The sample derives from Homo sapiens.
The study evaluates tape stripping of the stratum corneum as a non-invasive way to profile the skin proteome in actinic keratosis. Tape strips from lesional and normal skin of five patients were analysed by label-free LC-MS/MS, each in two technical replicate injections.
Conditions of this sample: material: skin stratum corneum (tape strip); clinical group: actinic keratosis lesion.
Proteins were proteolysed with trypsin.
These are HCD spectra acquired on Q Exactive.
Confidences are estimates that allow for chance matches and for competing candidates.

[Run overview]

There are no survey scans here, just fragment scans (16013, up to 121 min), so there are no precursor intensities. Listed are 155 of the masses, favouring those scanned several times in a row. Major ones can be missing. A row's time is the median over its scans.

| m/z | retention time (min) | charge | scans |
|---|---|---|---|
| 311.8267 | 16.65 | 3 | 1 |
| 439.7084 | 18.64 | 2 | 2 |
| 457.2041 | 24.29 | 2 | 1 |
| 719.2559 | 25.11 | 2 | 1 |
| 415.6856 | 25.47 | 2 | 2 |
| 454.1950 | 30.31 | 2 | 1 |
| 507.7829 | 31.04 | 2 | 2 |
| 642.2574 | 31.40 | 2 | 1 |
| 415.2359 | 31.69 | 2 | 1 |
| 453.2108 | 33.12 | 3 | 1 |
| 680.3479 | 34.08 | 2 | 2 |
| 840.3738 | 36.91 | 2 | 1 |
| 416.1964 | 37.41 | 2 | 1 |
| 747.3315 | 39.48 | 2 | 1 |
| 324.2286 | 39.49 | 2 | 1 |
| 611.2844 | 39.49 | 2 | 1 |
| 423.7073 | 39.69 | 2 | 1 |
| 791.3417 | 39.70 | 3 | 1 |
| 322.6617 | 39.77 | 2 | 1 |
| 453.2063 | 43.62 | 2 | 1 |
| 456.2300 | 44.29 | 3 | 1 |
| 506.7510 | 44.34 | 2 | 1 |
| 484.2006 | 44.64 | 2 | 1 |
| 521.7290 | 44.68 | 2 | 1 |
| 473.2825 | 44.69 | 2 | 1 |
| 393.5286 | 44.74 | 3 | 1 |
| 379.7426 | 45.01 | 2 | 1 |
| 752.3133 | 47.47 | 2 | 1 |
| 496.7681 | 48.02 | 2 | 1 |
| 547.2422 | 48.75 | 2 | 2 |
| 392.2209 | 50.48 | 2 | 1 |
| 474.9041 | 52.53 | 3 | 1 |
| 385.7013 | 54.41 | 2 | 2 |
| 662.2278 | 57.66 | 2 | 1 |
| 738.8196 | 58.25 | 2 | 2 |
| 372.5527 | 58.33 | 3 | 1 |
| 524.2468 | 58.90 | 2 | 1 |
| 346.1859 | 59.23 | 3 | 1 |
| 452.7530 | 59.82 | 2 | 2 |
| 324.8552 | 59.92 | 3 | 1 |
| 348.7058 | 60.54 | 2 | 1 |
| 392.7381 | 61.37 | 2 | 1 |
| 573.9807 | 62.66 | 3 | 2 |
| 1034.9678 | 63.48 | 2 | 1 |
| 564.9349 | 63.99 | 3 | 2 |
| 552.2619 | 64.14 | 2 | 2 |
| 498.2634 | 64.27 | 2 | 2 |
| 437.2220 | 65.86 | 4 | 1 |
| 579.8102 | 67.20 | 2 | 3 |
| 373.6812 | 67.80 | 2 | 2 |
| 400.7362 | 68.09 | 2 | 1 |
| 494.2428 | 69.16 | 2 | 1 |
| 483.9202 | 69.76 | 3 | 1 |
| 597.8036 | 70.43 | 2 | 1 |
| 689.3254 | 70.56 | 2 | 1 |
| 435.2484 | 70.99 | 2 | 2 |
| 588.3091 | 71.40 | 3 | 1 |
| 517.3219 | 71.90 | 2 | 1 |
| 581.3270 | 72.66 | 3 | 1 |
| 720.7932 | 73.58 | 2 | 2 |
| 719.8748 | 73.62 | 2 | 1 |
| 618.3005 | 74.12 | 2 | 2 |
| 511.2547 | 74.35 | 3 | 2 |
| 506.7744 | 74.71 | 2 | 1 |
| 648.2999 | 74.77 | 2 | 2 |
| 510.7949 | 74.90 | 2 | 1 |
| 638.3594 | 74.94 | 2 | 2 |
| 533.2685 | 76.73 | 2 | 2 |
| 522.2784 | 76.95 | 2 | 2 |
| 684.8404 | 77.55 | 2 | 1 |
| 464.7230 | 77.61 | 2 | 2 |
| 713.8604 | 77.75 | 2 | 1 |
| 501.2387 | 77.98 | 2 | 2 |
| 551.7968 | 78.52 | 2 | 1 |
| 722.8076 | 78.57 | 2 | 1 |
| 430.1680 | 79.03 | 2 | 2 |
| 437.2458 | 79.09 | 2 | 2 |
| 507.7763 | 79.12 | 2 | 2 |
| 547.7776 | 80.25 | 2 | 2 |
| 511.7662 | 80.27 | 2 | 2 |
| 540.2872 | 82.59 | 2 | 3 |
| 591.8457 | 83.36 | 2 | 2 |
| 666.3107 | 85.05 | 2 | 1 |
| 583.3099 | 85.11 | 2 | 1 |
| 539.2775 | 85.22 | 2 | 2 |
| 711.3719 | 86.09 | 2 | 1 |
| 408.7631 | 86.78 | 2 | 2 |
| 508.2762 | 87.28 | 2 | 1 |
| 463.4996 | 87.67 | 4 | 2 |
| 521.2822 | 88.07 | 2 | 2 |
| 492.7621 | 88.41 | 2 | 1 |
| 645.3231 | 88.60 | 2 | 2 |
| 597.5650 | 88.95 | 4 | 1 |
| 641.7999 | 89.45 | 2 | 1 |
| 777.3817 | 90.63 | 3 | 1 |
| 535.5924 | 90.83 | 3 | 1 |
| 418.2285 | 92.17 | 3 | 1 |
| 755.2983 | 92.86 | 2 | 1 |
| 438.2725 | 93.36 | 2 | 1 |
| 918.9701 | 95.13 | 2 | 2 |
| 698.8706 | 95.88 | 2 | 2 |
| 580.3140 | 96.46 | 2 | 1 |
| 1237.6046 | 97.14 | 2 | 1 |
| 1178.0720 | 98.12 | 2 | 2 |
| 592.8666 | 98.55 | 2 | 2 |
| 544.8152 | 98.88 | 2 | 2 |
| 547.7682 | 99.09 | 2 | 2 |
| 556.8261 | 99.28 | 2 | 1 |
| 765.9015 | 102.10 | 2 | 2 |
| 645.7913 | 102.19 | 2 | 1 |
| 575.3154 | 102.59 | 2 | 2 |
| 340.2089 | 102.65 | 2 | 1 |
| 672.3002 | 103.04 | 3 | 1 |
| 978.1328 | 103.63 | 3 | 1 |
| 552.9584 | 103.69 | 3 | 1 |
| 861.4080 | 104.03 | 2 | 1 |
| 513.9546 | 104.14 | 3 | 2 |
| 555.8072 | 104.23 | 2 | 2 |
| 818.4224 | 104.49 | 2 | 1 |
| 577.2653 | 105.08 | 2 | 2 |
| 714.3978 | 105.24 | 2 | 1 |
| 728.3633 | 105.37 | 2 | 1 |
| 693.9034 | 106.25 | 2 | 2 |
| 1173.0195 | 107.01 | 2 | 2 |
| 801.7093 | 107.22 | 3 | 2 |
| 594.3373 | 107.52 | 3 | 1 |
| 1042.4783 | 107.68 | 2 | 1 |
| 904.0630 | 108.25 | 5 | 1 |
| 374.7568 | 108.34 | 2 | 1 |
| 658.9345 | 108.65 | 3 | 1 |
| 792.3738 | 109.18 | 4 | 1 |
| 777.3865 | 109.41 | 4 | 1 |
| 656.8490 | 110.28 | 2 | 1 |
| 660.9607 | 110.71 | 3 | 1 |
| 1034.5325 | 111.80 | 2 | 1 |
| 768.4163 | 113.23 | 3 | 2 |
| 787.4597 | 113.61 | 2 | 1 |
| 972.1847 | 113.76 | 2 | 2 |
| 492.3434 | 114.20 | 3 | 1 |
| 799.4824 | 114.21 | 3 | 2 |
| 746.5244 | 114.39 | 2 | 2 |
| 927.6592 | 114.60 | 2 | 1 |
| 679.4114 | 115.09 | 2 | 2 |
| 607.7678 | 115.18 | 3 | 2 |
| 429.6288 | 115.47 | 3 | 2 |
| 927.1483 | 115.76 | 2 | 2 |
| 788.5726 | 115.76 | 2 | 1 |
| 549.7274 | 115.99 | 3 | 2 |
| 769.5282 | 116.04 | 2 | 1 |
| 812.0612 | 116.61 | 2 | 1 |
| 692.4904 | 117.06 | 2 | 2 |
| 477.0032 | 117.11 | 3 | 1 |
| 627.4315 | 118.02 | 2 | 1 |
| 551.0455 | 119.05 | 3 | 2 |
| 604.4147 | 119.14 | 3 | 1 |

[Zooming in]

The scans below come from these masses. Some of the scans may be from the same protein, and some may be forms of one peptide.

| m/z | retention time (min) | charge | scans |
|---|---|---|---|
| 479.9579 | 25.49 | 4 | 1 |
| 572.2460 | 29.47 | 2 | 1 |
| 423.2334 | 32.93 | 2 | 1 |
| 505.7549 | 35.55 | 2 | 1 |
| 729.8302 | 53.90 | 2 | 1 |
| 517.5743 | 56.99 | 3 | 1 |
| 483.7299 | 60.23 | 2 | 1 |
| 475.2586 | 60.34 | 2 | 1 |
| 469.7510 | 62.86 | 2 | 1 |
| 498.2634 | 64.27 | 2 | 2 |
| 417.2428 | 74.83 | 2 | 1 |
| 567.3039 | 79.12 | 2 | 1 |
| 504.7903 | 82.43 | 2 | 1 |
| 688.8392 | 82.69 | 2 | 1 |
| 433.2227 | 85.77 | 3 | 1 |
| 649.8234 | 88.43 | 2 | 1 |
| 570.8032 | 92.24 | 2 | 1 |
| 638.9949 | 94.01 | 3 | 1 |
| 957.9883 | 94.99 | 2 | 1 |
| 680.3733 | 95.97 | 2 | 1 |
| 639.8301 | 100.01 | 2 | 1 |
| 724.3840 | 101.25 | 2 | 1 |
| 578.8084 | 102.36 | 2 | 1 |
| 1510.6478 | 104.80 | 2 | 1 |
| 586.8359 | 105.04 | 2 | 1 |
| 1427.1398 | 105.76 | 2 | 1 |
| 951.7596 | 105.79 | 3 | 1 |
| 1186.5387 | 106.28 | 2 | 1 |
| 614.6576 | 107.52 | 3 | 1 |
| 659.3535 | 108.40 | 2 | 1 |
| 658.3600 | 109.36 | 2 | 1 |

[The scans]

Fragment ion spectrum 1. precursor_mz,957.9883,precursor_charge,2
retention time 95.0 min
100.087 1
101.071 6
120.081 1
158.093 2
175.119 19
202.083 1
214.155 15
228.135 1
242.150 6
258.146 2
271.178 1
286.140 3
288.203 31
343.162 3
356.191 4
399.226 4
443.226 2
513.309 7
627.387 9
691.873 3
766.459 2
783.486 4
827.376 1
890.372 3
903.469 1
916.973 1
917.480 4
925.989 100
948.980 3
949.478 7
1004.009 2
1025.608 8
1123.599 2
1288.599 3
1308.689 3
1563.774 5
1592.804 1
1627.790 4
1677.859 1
Peak labels:
175.119  y1 +R
288.203  y2 +L
627.387  y5 +PLE
783.486  y6 +R
1025.608  y8 +LE
513.309  y8^2
242.150  b2 +(cam)-AL
356.191  b3 +N
443.226  b4 +S
890.372  b8
1288.599  b11 +LER
1627.790  b14 +PLE
158.093  y1-NH3
271.178  y2-NH3
766.459  y6-NH3
1308.689  y11-NH3
1563.774  b14-CH4SO
101.071  a1
214.155  a2
925.989  precursor-CH4SO^2
948.980  precursor-H2O^2
949.478  precursor-NH3^2
202.083  int(NS)
228.135  int(LN)
Assignment: (cam)-ALNSM(ox)GQDLERPLELR
Conf.: 0.75
Source protein: Desmoglein-1 (DSG1, Q02413), if the peptide is right

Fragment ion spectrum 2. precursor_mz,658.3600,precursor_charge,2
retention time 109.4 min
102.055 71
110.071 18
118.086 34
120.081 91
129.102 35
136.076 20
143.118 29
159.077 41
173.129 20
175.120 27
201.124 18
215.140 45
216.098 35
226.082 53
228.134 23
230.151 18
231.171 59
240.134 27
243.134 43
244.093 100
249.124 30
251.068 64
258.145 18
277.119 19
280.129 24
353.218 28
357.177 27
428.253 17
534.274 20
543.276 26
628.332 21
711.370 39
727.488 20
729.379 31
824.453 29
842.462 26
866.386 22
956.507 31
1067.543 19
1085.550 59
Peak labels:
118.086  y1 +V
231.171  y2 +L
258.145  b2 +EK
628.332  b5 +LE(cam)A
729.379  b6 +T
842.462  b7 +I
956.507  b8 +N
1085.550  b9 +E
543.276  b9^2
240.134  b2-H2O
353.218  b3-H2O
711.370  b6-H2O
824.453  b7-H2O
1067.543  b9-H2O
534.274  b9-H2O^2
102.055  a1
230.151  a2
215.140  int(TI)
216.098  int(NE-CO)
226.082  int(NE-H2O)
228.134  int(IN)
243.134  int(EL)
244.093  int(NE)
357.177  int(INE)
428.253  int(KLE(cam))
Assignment: EKLE(cam)ATINELV
Conf.: 0.55
Source protein: Thioredoxin (TXN, P10599), if the peptide is right

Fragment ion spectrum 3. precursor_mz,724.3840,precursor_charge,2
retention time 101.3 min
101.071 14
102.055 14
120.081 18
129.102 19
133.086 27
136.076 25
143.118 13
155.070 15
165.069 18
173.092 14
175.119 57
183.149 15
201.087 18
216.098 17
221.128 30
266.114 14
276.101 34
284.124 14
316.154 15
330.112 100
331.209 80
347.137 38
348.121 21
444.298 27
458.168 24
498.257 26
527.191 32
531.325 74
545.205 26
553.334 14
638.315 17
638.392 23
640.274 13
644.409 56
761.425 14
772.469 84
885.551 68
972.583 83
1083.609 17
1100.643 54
Peak labels:
175.119  y1 +R
331.209  y3 +GV
531.325  y5 +SI
644.409  y6 +L
772.469  y7 +Q
885.551  y8 +L
972.583  y9 +S
1100.643  y10 +Q
201.087  b2 +EA
348.121  b3 +M(ox)
1083.609  y10-NH3
284.124  b3-CH4SO
330.112  b3-H2O
458.168  b4-H2O
545.205  b5-H2O
102.055  a1
173.092  a2
216.098  int(QS)
276.101  int(M(ox)Q)
347.137  int(AM(ox)Q)
101.071  immonium Q
Assignment: EAM(ox)QSLQLSIGVR
Conf.: 0.99
Source protein: Desmoglein-1 (DSG1, Q02413)

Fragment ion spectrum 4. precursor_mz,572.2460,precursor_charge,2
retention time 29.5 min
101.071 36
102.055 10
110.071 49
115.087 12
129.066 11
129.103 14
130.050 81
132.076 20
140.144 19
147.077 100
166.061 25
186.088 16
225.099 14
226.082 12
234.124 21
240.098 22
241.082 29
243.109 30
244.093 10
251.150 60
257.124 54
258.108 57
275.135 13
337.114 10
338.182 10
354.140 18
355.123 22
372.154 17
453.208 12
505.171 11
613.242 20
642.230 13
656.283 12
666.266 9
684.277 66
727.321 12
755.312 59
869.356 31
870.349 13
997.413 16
Peak labels:
147.077  y1 +Q
275.135  y2 +Q
251.150  b2 +IH
338.182  b3 +S
453.208  b4 +D
613.242  b5 +C(cam)
684.277  b6 +A
755.312  b7 +A
869.356  b8 +N
997.413  b9 +Q
129.066  y1-H2O
130.050  y1-NH3
257.124  y2-H2O
258.108  y2-NH3
372.154  y3-NH3
666.266  b6-H2O
656.283  a6
727.321  a7
186.088  int(AN)
225.099  int(HS)
243.109  int(NQ)
101.071  immonium Q
110.071  immonium H
Assignment: IHSDC(cam)AANQQ
Conf.: 0.99
Source protein: Desmoglein-1 (DSG1, Q02413)

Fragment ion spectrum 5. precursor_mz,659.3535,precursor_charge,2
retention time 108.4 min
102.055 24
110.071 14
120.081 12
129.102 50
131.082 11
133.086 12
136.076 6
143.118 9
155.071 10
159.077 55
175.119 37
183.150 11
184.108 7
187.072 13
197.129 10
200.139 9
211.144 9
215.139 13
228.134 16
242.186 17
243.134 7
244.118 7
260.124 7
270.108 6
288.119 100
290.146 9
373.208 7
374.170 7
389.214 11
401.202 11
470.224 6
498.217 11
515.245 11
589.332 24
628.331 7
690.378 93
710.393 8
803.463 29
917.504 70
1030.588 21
Peak labels:
175.119  y1 +R
290.146  y2 +D
389.214  y3 +V
589.332  y5 +SI
690.378  y6 +T
803.463  y7 +I
917.504  y8 +N
1030.588  y9 +I
159.077  b2 +TG
288.119  b3 +E
401.202  b4 +I
515.245  b5 +N
628.331  b6 +I
270.108  b3-H2O
498.217  b5-NH3
131.082  a2
260.124  a3
373.208  a4
187.072  int(GE)
197.129  int(IT-H2O)
200.139  int(IN-CO)
215.139  int(IT)
228.134  int(IN)
243.134  int(EI)
102.055  immonium E
Assignment: TGEINITSIVDR
Conf.: 0.99
Source protein: Desmoglein-1 (DSG1, Q02413)

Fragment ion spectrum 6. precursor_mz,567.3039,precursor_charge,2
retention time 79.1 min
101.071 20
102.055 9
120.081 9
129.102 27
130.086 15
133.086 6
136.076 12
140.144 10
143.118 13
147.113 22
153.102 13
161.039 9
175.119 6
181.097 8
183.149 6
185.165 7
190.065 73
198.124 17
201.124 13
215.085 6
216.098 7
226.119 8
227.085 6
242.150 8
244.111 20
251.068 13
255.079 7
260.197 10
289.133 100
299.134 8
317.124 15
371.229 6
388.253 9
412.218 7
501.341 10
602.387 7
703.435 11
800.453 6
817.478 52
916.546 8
Peak labels:
147.113  y1 +K
260.197  y2 +I
388.253  y3 +Q
501.341  y4 +L
602.387  y5 +T
703.435  y6 +T
817.478  y7 +N
916.546  y8 +V
317.124  b2 +(cam)-C(cam)V
129.102  y1-H2O
130.086  y1-NH3
371.229  y3-NH3
800.453  y7-NH3
190.065  a1
289.133  a2
216.098  int(NT)
242.150  int(LQ)
101.071  immonium Q
Assignment: (cam)-C(cam)VNTTLQIK
Conf.: 0.75
Source protein: Adenylyl cyclase-associated protein 1 (CAP1, Q01518), if the peptide is right

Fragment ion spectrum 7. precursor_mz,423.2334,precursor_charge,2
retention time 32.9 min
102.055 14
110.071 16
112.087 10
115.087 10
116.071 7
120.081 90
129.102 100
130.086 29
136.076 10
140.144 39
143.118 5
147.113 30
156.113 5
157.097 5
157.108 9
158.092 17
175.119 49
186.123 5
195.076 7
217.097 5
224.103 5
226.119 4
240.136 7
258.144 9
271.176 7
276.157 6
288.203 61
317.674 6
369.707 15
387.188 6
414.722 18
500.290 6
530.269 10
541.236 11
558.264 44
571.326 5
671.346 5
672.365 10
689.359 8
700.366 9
Peak labels:
175.119  y1 +R
288.203  y2 +I
689.359  y6
558.264  b5
671.346  b6 +I
157.108  y1-H2O
158.092  y1-NH3
271.176  y2-NH3
541.236  b5-NH3
530.269  a5
414.722  precursor-NH3^2
102.055  immonium E
112.087  immonium R-NH3
Assignment: RNTGEIR
Conf.: 0.85
Source protein: Desmoglein-1 (DSG1, Q02413)

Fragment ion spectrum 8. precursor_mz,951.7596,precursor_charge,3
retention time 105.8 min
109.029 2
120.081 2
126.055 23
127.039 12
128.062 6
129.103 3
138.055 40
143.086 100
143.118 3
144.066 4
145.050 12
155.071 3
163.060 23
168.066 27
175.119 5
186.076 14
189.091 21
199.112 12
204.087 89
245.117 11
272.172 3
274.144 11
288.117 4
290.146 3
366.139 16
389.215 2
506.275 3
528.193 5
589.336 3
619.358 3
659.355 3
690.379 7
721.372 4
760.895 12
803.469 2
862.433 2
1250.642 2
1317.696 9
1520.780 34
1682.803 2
Peak labels:
175.119  y1 +R
290.146  y2 +D
389.215  y3 +V
589.336  y5 +SI
690.379  y6 +T
803.469  y7 +I
288.117  b3 +TGE
138.055  HexNAc fragment
144.066  HexNAc fragment
168.066  HexNAc-2H2O
186.076  HexNAc-H2O
204.087  HexNAc
366.139  HexHexNAc
528.193  Hex2HexNAc
659.355  Y0^2
760.895  Y1^2
862.433  Y2^2
1317.696  Y0
1520.780  Y1
Assignment: TGEINITSIVDR, glycosylated (about 1534 Da of glycan, composition uncertain), taking the precursor as the M+2 isotope peak
Conf.: 0.90
Source protein: Desmoglein-1 (DSG1, Q02413)

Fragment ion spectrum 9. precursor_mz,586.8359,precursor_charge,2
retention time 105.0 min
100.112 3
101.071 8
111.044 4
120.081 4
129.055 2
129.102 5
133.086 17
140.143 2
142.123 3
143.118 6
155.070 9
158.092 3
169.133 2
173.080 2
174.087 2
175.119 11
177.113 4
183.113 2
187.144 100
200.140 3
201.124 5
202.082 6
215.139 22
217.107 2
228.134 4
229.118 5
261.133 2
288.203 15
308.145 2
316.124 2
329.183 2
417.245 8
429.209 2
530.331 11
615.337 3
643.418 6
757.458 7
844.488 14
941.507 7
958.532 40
Peak labels:
175.119  y1 +R
288.203  y2 +I
417.245  y3 +E
530.331  y4 +L
643.418  y5 +L
757.458  y6 +N
844.488  y7 +S
958.532  y8 +N
215.139  b2 +TL
329.183  b3 +N
158.092  y1-NH3
941.507  y8-NH3
187.144  a2
174.087  int(NS-CO)
200.140  int(LN-CO)
202.082  int(NS)
228.134  int(LN)
316.124  int(NSN)
429.209  int(LNSN)
Assignment: TLNSNLLEIR
Conf.: 0.99
Source protein: Desmoglein-1 (DSG1, Q02413)

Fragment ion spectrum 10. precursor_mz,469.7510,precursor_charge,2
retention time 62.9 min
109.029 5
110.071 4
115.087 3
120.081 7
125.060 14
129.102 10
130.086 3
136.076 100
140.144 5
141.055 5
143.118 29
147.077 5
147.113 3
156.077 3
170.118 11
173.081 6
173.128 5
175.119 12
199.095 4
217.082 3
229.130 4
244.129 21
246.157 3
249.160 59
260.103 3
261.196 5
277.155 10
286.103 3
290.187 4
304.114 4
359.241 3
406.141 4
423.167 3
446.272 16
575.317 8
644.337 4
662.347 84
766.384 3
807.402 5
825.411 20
Peak labels:
175.119  y1 +R
246.157  y2 +A
359.241  y3 +L
446.272  y4 +S
575.317  y5 +E
662.347  y6 +S
825.411  y7 +Y
277.155  b2 +LY
229.130  y2-NH3
644.337  y6-H2O
807.402  y7-H2O
249.160  a2
217.082  int(SE)
286.103  int(SES-H2O)
304.114  int(SES)
136.076  immonium Y
Assignment: LYSESLAR
Conf.: 0.99
Source protein: Rab GDP dissociation inhibitor beta (GDI2, P50395) (or a close relative)

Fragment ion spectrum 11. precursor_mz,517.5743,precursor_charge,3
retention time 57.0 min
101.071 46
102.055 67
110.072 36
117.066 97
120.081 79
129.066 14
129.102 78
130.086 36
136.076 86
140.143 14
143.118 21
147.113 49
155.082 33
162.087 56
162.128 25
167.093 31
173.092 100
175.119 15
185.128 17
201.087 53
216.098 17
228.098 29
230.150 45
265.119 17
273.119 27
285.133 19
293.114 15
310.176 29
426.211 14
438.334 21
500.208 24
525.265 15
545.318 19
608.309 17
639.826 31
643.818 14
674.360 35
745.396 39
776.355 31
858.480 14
Peak labels:
147.113  y1 +K
310.176  y2 +Y
525.265  y4 +SQ
201.087  b2 +AE
129.102  y1-H2O
130.086  y1-NH3
173.092  a2
101.071  immonium Q
102.055  immonium E
110.072  immonium H
120.081  immonium F
136.076  immonium Y
Assignment: AEFHH(cam)SIM(ox)SQYK
Conf.: 0.20
Runners-up: AEFH(cam)HSIM(ox)SQYK, 0.20
Localization is not certain.
Source protein: Desmoglein-1 (DSG1, Q02413), if the peptide is right

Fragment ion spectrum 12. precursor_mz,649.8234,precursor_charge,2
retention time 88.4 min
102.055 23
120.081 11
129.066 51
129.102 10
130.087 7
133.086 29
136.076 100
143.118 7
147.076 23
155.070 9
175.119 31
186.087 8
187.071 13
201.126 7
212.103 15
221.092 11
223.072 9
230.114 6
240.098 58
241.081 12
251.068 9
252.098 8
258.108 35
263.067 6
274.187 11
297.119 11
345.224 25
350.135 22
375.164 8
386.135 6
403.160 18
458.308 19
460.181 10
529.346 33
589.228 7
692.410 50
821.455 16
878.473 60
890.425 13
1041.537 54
Peak labels:
175.119  y1 +R
274.187  y2 +V
345.224  y3 +A
458.308  y4 +L
529.346  y5 +A
692.410  y6 +Y
821.455  y7 +Q(deam)
878.473  y8 +G
1041.537  y9 +Y
258.108  b2 +EQ
240.098  b2-H2O
241.081  b2-NH3
403.160  b3-H2O
460.181  b4-H2O
589.228  b5-H2O
102.055  a1
230.114  a2
187.071  int(GQ(deam))
221.092  int(YG)
350.135  int(YGQ(deam))
136.076  immonium Y
Assignment: EQYGQ(deam)YALAVR
Conf.: 0.99
Source protein: Desmoglein-1 (DSG1, Q02413)

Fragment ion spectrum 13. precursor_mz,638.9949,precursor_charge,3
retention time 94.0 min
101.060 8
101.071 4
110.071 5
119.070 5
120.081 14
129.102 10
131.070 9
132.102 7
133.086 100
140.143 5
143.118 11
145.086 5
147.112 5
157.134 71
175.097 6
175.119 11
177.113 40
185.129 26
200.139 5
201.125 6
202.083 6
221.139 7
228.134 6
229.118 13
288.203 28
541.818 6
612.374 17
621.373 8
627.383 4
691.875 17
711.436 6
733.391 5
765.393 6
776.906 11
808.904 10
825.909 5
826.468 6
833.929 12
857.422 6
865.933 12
Peak labels:
175.119  y1 +R
288.203  y2 +L
627.383  y5 +PLE
541.818  y8^2 +LE(cam)R
691.875  y11^2 +GQD
765.393  y12^2 +M(ox)
808.904  y13^2 +S
865.933  y14^2 +N
185.129  b2 +AL
733.391  y12-CH4SO^2
776.906  y13-CH4SO^2
833.929  y14-CH4SO^2
857.422  y14-NH3^2
157.134  a2
101.071  immonium Q
Assignment: ALNSM(ox)GQDLE(cam)RPLELR
Conf.: 0.65
Source protein: Desmoglein-1 (DSG1, Q02413), if the peptide is right

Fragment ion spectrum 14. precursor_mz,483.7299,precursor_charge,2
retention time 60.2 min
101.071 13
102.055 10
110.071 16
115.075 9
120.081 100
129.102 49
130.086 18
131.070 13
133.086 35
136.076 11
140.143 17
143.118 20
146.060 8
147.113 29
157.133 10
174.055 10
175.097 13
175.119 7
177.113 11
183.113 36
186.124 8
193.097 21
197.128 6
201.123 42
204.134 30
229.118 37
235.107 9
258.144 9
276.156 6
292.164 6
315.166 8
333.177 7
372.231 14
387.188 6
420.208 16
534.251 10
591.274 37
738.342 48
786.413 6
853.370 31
Peak labels:
147.113  y1 +K
204.134  y2 +G
333.177  y3 +Q(deam)
420.208  y4 +S
534.251  y5 +N
591.274  y6 +G
738.342  y7 +F
853.370  y8 +D
229.118  b2 +LD
129.102  y1-H2O
130.086  y1-NH3
186.124  y2-H2O
315.166  y3-H2O
201.123  a2
120.081  immonium F
Assignment: LDFGNSQ(deam)GK
Conf.: 0.99
Source protein: Gamma-glutamylcyclotransferase (GGCT, O75223)

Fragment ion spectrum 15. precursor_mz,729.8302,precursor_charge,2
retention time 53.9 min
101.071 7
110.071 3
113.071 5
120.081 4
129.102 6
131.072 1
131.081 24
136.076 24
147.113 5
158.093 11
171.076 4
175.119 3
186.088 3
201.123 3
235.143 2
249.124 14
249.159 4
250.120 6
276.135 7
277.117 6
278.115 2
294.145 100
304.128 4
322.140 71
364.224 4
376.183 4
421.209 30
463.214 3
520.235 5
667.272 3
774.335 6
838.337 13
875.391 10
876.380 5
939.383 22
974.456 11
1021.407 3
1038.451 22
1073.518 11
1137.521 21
Peak labels:
147.113  y1 +K
376.183  y3 +ND
463.214  y4 +S
520.235  y5 +G
667.272  y6 +M(ox)
838.337  y8 +GN
939.383  y9 +T
1038.451  y10 +V
1137.521  y11 +V
322.140  b2 +(cam)-TY
421.209  b3 +V
129.102  y1-H2O
774.335  y8-CH4SO
875.391  y9-CH4SO
974.456  y10-CH4SO
1073.518  y11-CH4SO
304.128  b2-H2O
131.081  a1
294.145  a2
201.123  int(VT)
136.076  immonium Y
Assignment: (cam)-TYVVTGNM(ox)GSNDK
Conf.: 0.65
Source protein: Desmoglein-1 (DSG1, Q02413), if the peptide is right

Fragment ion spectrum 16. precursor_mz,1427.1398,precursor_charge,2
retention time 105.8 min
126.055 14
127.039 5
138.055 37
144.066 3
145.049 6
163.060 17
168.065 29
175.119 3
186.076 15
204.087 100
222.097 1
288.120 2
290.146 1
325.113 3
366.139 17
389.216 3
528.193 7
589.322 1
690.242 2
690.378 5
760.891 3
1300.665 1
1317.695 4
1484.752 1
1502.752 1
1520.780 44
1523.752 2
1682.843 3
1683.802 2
Peak labels:
175.119  y1 +R
290.146  y2 +D
389.216  y3 +V
589.322  y5 +SI
690.378  y6 +T
288.120  b3 +TGE
138.055  HexNAc fragment
144.066  HexNAc fragment
168.065  HexNAc-2H2O
186.076  HexNAc-H2O
204.087  HexNAc
366.139  HexHexNAc
528.193  Hex2HexNAc
760.891  Y1^2
1317.695  Y0
1520.780  Y1
Assignment: TGEINITSIVDR with an N-glycan of about 1534 Da, composition not settled, taking the precursor as the M+2 isotope peak
Conf.: 0.90
Source protein: Desmoglein-1 (DSG1, Q02413)

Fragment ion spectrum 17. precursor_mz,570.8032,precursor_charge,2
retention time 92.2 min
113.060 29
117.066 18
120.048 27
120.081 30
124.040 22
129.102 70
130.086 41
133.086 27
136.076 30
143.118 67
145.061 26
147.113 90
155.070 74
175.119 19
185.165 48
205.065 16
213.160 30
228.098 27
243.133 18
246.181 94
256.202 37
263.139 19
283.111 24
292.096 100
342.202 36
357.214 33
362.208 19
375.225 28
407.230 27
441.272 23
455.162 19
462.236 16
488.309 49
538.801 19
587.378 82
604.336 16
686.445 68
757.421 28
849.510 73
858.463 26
Peak labels:
147.113  y1 +K
246.181  y2 +V
375.225  y3 +E
488.309  y4 +I
587.378  y5 +V
686.445  y6 +V
849.510  y7 +Y
145.061  b2 +SG
292.096  b3 +M(ox)
455.162  b4 +Y
129.102  y1-H2O
130.086  y1-NH3
357.214  y3-H2O
228.098  b3-CH4SO
117.066  a2
538.801  precursor-CH4SO^2
185.165  int(VI-CO)
205.065  int(GM(ox))
213.160  int(VI)
243.133  int(IE)
263.139  int(YV)
342.202  int(VIE)
362.208  int(YVV)
441.272  int(VVIE)
136.076  immonium Y
Assignment: SGM(ox)YVVIEVK
Conf.: 0.99
Source protein: Gamma-glutamylcyclotransferase (GGCT, O75223)

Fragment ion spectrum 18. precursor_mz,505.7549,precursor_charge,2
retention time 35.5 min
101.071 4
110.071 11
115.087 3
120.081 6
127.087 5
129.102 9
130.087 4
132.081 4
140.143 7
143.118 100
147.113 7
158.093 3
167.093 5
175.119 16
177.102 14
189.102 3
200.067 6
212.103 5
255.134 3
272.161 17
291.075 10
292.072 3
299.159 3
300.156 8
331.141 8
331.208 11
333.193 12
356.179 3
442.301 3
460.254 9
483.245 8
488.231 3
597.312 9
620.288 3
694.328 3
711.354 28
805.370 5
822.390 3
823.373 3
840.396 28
Peak labels:
175.119  y1 +R
331.208  y3 +GV
460.254  y4 +E
597.312  y5 +H
299.159  y5^2
711.354  y6 +N
356.179  y6^2
840.396  y7 +E
300.156  b2 +(cam)-IE
158.093  y1-NH3
694.328  y6-NH3
822.390  y7-H2O
823.373  y7-NH3
143.118  a1
272.161  a2
110.071  immonium H
Assignment: (cam)-IENHEGVR
Conf.: 0.85
Source protein: Pyruvate kinase PKM (PKM, P14618)

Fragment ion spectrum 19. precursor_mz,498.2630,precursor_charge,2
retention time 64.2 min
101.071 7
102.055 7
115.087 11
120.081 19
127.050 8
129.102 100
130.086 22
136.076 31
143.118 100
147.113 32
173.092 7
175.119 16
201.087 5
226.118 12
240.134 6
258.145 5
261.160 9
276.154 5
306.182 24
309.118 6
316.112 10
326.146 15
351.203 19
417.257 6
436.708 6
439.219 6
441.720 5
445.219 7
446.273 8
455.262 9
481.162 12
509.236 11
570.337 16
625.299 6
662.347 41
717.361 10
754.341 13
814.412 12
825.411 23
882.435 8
Peak labels:
147.113  y1 +K
276.154  y2 +E
439.219  y3 +Y
625.299  y4 +W
754.341  y5 +E
882.435  y6 +K
441.720  y6^2
129.102  y1-H2O
130.086  y1-NH3
258.145  y2-H2O
102.055  immonium E
136.076  immonium Y
Assignment: IKEWYEK
Conf.: 0.90
Source protein: Keratin, type I cytoskeletal 10 (KRT10, P13645) (or a close relative)

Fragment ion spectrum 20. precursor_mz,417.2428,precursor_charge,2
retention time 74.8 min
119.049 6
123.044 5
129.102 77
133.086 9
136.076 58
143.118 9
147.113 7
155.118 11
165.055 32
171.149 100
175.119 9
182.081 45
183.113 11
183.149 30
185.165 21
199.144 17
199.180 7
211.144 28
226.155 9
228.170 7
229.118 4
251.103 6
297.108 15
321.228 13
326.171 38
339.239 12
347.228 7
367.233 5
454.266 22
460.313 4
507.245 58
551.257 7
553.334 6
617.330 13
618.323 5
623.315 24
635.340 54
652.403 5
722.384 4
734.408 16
Peak labels:
182.081  y1 +Y
297.108  y2 +D
507.245  y4 +PL
635.340  y5 +K
734.408  y6 +V
199.144  b2 +VV
652.403  b6
617.330  y5-H2O
171.149  a2
183.149  int(PL-CO)
211.144  int(PL)
226.155  int(KP)
228.170  int(VK)
229.118  int(LD)
326.171  int(PLD)
339.239  int(KPL)
454.266  int(KPLD)
136.076  immonium Y
Assignment: VVKPLDY
Conf.: 0.98
Source protein: Desmoglein-1 (DSG1, Q02413) (or a close relative)

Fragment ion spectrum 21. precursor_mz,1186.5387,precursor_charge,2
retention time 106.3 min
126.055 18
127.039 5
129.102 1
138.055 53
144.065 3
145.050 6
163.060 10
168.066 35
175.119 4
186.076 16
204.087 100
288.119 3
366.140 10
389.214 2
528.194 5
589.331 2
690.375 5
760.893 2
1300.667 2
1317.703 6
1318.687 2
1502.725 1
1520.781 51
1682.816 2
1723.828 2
Peak labels:
175.119  y1 +R
389.214  y3 +VD
589.331  y5 +SI
690.375  y6 +T
288.119  b3 +TGE
138.055  HexNAc fragment
144.065  HexNAc fragment
168.066  HexNAc-2H2O
186.076  HexNAc-H2O
204.087  HexNAc
366.140  HexHexNAc
528.194  Hex2HexNAc
760.893  Y1^2
1317.703  Y0
1520.781  Y1
Assignment: TGEIN(HexNAc2Hex4)ITSIVDR
Conf.: 0.90
Source protein: Desmoglein-1 (DSG1, Q02413)

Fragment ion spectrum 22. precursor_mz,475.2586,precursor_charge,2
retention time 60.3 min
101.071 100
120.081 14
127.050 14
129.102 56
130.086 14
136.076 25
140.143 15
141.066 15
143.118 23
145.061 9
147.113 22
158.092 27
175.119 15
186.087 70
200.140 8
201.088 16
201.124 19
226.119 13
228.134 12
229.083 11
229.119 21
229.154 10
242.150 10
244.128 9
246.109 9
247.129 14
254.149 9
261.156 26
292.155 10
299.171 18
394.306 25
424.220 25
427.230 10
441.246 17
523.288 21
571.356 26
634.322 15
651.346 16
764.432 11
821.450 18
Peak labels:
147.113  y1 +K
261.156  y2 +N
424.220  y3 +Y
523.288  y4 +V
651.346  y5 +Q
764.432  y6 +L
821.450  y7 +G
186.087  b2 +(cam)-AG
299.171  b3 +L
427.230  b4 +Q
129.102  y1-H2O
130.086  y1-NH3
244.128  y2-NH3
634.322  y5-NH3
101.071  a1
158.092  a2
200.140  int(QV-CO)
228.134  int(QV)
242.150  int(LQ)
136.076  immonium Y
Assignment: (cam)-AGLQVYNK
Conf.: 0.90
Source protein: CD59 glycoprotein (CD59, P13987)

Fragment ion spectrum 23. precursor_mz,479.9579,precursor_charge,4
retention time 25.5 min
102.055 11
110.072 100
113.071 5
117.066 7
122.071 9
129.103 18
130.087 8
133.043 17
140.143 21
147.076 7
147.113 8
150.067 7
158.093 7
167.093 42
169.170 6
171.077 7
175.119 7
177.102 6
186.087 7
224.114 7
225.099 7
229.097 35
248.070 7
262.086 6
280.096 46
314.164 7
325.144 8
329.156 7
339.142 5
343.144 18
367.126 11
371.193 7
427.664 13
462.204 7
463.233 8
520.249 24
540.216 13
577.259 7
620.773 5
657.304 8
Peak labels:
175.119  y1 +R
463.233  y5
520.249  y6 +G
657.304  y7 +H
329.156  y7^2
577.259  y12^2
620.773  y13^2 +S
339.142  b3 +(cam)-HGS
540.216  b6 +GSG
158.093  y1-NH3
167.093  a1
224.114  a2
186.087  int(GQ)
225.099  int(HS)
110.072  immonium H
Assignment: (cam)-HGSGSGHSSSHGQHGSGSGR
Conf.: 0.30
Runners-up: H(cam)GSGSGHSSSHGQHGSGSGR, 0.05
Localization is not certain.
Source protein: Hornerin (HRNR, Q86YZ3), if the peptide is right

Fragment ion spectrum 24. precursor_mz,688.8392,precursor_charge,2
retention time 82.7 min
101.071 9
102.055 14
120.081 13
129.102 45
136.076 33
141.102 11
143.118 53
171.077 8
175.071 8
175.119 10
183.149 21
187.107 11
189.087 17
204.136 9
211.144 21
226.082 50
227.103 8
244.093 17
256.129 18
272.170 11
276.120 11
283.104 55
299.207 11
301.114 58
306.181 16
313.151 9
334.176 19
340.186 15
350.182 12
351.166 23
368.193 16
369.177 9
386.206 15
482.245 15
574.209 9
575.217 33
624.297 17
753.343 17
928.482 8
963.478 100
Peak labels:
624.297  y4
753.343  y5 +E
963.478  y7 +PL
482.245  y7^2
244.093  b2 +EN
301.114  b3 +G
129.102  y1-H2O
226.082  b2-H2O
283.104  b3-H2O
102.055  a1
183.149  int(LP-CO)
211.144  int(LP)
340.186  int(PLE)
101.071  immonium Q
136.076  immonium Y
Assignment: ENGLPLEYQE(cam)K
Conf.: 0.45
Runners-up: ENGLPLEYQEK(cam), 0.20
Localization is not certain.
Source protein: Gamma-glutamylcyclotransferase (GGCT, O75223), if the peptide is right

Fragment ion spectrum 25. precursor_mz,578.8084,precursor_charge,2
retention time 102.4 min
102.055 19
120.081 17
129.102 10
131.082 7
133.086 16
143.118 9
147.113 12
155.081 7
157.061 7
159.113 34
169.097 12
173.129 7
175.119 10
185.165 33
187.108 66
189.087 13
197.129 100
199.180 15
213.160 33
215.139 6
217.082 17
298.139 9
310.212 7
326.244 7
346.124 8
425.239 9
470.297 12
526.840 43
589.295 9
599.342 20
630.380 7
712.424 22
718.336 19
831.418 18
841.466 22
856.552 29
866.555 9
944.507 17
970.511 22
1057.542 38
Peak labels:
147.113  y1 +K
470.297  y4 +D(-h2o)II
599.342  y5 +E
712.424  y6 +I
841.466  y7 +E
970.511  y8 +E
1057.542  y9 +S
187.108  b2 +VS
129.102  y1-H2O
169.097  b2-H2O
298.139  b3-H2O
159.113  a2
346.124  int(SEE)
102.055  immonium E
Assignment: VSEEIED(-h2o)IIK
Conf.: 0.85
Source protein: Gamma-glutamylcyclotransferase (GGCT, O75223)

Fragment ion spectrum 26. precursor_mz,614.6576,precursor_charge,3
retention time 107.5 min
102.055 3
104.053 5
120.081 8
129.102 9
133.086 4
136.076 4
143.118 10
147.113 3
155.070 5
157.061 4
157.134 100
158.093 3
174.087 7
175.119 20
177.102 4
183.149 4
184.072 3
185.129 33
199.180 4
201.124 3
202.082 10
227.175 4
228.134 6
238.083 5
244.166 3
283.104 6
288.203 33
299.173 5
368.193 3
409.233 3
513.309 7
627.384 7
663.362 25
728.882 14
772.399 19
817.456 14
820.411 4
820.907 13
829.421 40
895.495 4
Peak labels:
175.119  y1 +R
288.203  y2 +L
627.384  y5 +PLE
513.309  y8^2 +LER
663.362  y11^2 +GQD
728.882  y12^2 +M
772.399  y13^2 +S
829.421  y14^2 +N
185.129  b2 +AL
299.173  b3 +N
158.093  y1-NH3
895.495  y7-NH3
820.411  y14-H2O^2
820.907  y14-NH3^2
368.193  b4-H2O
157.134  a2
174.087  int(NS-CO)
184.072  int(NS-H2O)
202.082  int(NS)
228.134  int(LN)
102.055  immonium E
104.053  immonium M
Assignment: ALNSMGQDLERPLELR
Conf.: 0.99
Source protein: Desmoglein-1 (DSG1, Q02413)

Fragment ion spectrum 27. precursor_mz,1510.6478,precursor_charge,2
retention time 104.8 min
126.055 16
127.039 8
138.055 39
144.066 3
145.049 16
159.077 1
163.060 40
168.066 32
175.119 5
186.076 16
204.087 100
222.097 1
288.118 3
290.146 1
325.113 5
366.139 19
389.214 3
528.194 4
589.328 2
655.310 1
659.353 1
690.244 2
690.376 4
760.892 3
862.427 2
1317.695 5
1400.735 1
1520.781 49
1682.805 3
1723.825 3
Peak labels:
175.119  y1 +R
290.146  y2 +D
389.214  y3 +V
589.328  y5 +SI
690.376  y6 +T
159.077  b2 +TG
288.118  b3 +E
138.055  HexNAc fragment
144.066  HexNAc fragment
168.066  HexNAc-2H2O
186.076  HexNAc-H2O
204.087  HexNAc
366.139  HexHexNAc
528.194  Hex2HexNAc
659.353  Y0^2
760.892  Y1^2
862.427  Y2^2
1317.695  Y0
1520.781  Y1
Assignment: TGEIN(HexNAc2Hex8)ITSIVDR
Conf.: 0.90
Source protein: Desmoglein-1 (DSG1, Q02413)

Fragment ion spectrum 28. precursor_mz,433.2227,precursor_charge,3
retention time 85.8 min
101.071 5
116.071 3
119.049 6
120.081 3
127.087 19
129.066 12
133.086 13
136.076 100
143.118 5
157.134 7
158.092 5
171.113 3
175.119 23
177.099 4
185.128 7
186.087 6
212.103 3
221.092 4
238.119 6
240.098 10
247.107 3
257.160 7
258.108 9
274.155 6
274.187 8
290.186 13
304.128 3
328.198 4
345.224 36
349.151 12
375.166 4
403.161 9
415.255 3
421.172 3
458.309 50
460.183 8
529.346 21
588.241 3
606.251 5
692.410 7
Compared with scan 12, this peptide measures about 0.99 Da lighter. The peaks in common include that scan's b2, y1, y2, y3, y4, y5 and y6.
Peak labels:
175.119  y1 +R
274.187  y2 +V
345.224  y3 +A
458.309  y4 +L
529.346  y5 +A
692.410  y6 +Y
258.108  b2 +EQ
421.172  b3 +Y
606.251  b5 +GQ
158.092  y1-NH3
257.160  y2-NH3
328.198  y3-NH3
240.098  b2-H2O
403.161  b3-H2O
460.183  b4-H2O
588.241  b5-H2O
143.118  int(AV-CO)
157.134  int(AL-CO)
171.113  int(AV)
185.128  int(AL)
186.087  int(GQ)
221.092  int(YG)
349.151  int(QYG)
101.071  immonium Q
136.076  immonium Y
Assignment: EQYGQYALAVR
Conf.: 0.99
Source protein: Desmoglein-1 (DSG1, Q02413)

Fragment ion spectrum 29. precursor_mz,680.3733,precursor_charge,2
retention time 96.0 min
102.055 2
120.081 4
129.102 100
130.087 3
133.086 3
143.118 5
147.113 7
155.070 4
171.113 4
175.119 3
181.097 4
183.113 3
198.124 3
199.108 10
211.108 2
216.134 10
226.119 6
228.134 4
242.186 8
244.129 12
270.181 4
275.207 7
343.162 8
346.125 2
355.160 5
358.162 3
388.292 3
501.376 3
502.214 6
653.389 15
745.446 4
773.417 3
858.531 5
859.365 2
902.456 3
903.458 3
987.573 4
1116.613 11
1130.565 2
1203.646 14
Peak labels:
147.113  y1 +K
275.207  y2 +K
388.292  y3 +I
501.376  y4 +I
745.446  y6 +ED
858.531  y7 +I
987.573  y8 +E
1116.613  y9 +E
1203.646  y10 +S
244.129  b2 +(cam)-VS
502.214  b4 +EE
859.365  b7 +IED
130.087  y1-NH3
226.119  b2-H2O
355.160  b3-H2O
129.102  a1
216.134  a2
242.186  int(IK)
346.125  int(SEE)
358.162  int(IED)
102.055  immonium E
Assignment: (cam)-VSEEIEDIIKK
Conf.: 0.85
Source protein: Gamma-glutamylcyclotransferase (GGCT, O75223)

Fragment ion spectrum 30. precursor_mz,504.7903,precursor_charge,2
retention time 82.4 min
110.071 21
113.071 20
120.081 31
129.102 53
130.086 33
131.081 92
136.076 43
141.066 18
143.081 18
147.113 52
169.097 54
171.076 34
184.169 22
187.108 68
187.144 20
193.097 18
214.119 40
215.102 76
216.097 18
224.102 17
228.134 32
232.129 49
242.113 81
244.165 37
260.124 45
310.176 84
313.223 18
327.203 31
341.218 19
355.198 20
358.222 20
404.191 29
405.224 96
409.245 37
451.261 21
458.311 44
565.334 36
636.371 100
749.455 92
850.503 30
Peak labels:
147.113  y1 +K
310.176  y2 +Y
409.245  y3 +V
565.334  y5 +GV
636.371  y6 +A
749.455  y7 +I
850.503  y8 +T
260.124  b3 +GTT
129.102  y1-H2O
130.086  y1-NH3
141.066  b2-H2O
242.113  b3-H2O
355.198  b4-H2O
131.081  a2
232.129  a3
228.134  int(AGV)
327.203  int(AGVV)
341.218  int(IAGV)
136.076  immonium Y
Assignment: GTTIAGVVYK
Conf.: 0.99
Source protein: Proteasome subunit beta type-7 (PSMB7, Q99436)

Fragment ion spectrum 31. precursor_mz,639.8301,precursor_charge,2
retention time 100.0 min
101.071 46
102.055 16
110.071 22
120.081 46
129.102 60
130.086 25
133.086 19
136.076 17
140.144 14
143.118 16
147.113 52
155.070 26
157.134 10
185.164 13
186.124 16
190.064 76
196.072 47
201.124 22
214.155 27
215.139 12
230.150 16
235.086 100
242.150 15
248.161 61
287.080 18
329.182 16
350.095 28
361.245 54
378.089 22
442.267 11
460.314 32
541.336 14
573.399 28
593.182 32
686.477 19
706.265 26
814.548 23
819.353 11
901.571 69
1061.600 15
Peak labels:
147.113  y1 +K
248.161  y2 +T
361.245  y3 +L
460.314  y4 +V
573.399  y5 +I
686.477  y6 +I
814.548  y8 +GA
901.571  y9 +S
1061.600  y10 +C(cam)
378.089  b2 +(cam)-C(cam)C(cam)
593.182  b5 +SGA
706.265  b6 +I
819.353  b7 +I
129.102  y1-H2O
130.086  y1-NH3
230.150  y2-H2O
190.064  a1
350.095  a2
215.139  int(LT)
242.150  int(GAI)
329.182  int(SGAI)
Assignment: (cam)-C(cam)C(cam)SGAIIVLTK
Conf.: 0.90
Source protein: Pyruvate kinase PKM (PKM, P14618)

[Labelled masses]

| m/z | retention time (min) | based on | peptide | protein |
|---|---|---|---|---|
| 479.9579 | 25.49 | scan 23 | (cam)-HGSGSGHSSSHGQHGSGSGR (only a guess) | HRNR, if the peptide is right |
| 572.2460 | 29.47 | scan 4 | IHSDC(cam)AANQQ | DSG1 |
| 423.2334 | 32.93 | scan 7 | RNTGEIR | DSG1 |
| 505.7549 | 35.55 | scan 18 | (cam)-IENHEGVR | PKM |
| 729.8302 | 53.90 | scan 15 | (cam)-TYVVTGNM(ox)GSNDK (uncertain) | DSG1, if the peptide is right |
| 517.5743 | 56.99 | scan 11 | AEFHH(cam)SIM(ox)SQYK (only a guess) | DSG1, if the peptide is right |
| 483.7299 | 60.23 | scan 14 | LDFGNSQ(deam)GK | GGCT |
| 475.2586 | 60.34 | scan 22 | (cam)-AGLQVYNK | CD59 |
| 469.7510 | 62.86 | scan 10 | LYSESLAR | GDI2 (or a close relative) |
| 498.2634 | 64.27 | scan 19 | IKEWYEK | KRT10 (or a close relative) |
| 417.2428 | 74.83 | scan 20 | VVKPLDY | DSG1 (or a close relative) |
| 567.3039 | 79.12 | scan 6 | (cam)-C(cam)VNTTLQIK (uncertain) | CAP1, if the peptide is right |
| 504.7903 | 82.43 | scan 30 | GTTIAGVVYK | PSMB7 |
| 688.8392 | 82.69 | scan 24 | ENGLPLEYQE(cam)K (only a guess) | GGCT, if the peptide is right |
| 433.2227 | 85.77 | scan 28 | EQYGQYALAVR | DSG1 |
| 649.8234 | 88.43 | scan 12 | EQYGQ(deam)YALAVR | DSG1 |
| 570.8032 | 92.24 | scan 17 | SGM(ox)YVVIEVK | GGCT |
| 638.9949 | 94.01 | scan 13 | ALNSM(ox)GQDLE(cam)RPLELR (uncertain) | DSG1, if the peptide is right |
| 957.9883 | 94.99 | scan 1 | (cam)-ALNSM(ox)GQDLERPLELR (uncertain) | DSG1, if the peptide is right |
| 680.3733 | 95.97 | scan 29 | (cam)-VSEEIEDIIKK | GGCT |
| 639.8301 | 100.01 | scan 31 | (cam)-C(cam)C(cam)SGAIIVLTK | PKM |
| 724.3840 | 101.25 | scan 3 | EAM(ox)QSLQLSIGVR | DSG1 |
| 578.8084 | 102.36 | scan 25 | VSEEIED(-h2o)IIK | GGCT |
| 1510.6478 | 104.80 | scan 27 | TGEIN(HexNAc2Hex8)ITSIVDR | DSG1 |
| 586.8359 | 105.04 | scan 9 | TLNSNLLEIR | DSG1 |
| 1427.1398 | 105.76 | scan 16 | TGEINITSIVDR plus an N-glycan near 1534 Da; its composition is open, taking the precursor as the M+2 isotope peak | DSG1 |
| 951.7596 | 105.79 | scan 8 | TGEINITSIVDR carrying about 1534 Da of N-glycan of unsettled composition, taking the precursor as the M+2 isotope peak | DSG1 |
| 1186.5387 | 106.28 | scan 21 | TGEIN(HexNAc2Hex4)ITSIVDR | DSG1 |
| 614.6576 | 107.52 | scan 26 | ALNSMGQDLERPLELR | DSG1 |
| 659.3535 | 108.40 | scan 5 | TGEINITSIVDR | DSG1 |
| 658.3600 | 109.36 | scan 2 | EKLE(cam)ATINELV (uncertain) | TXN, if the peptide is right |

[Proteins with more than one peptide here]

- Scans 3, 4, 5, 7, 8, 9, 12, 16, 20, 21, 26, 27 and 28: 8 peptides of Desmoglein-1 (DSG1, Q02413). These scans cover residues 73-82, 106-117, 129-144, 213-219, 228-238, 282-291 and 333-352 of its 1049 residues. 1 of the peptides could also come from a close relative. Scans 1, 11, 13 and 15 may belong here too.
- Scans 14, 17, 25 and 29: 4 peptides of Gamma-glutamylcyclotransferase (GGCT, O75223). These scans cover residues 51-59, 102-111 and 172-182 of its 188 residues. Scan 24 may belong here too.
- Scans 18 and 31: 2 peptides of Pyruvate kinase PKM (PKM, P14618). These scans cover residues 271-278 and 423-433 of its 531 residues.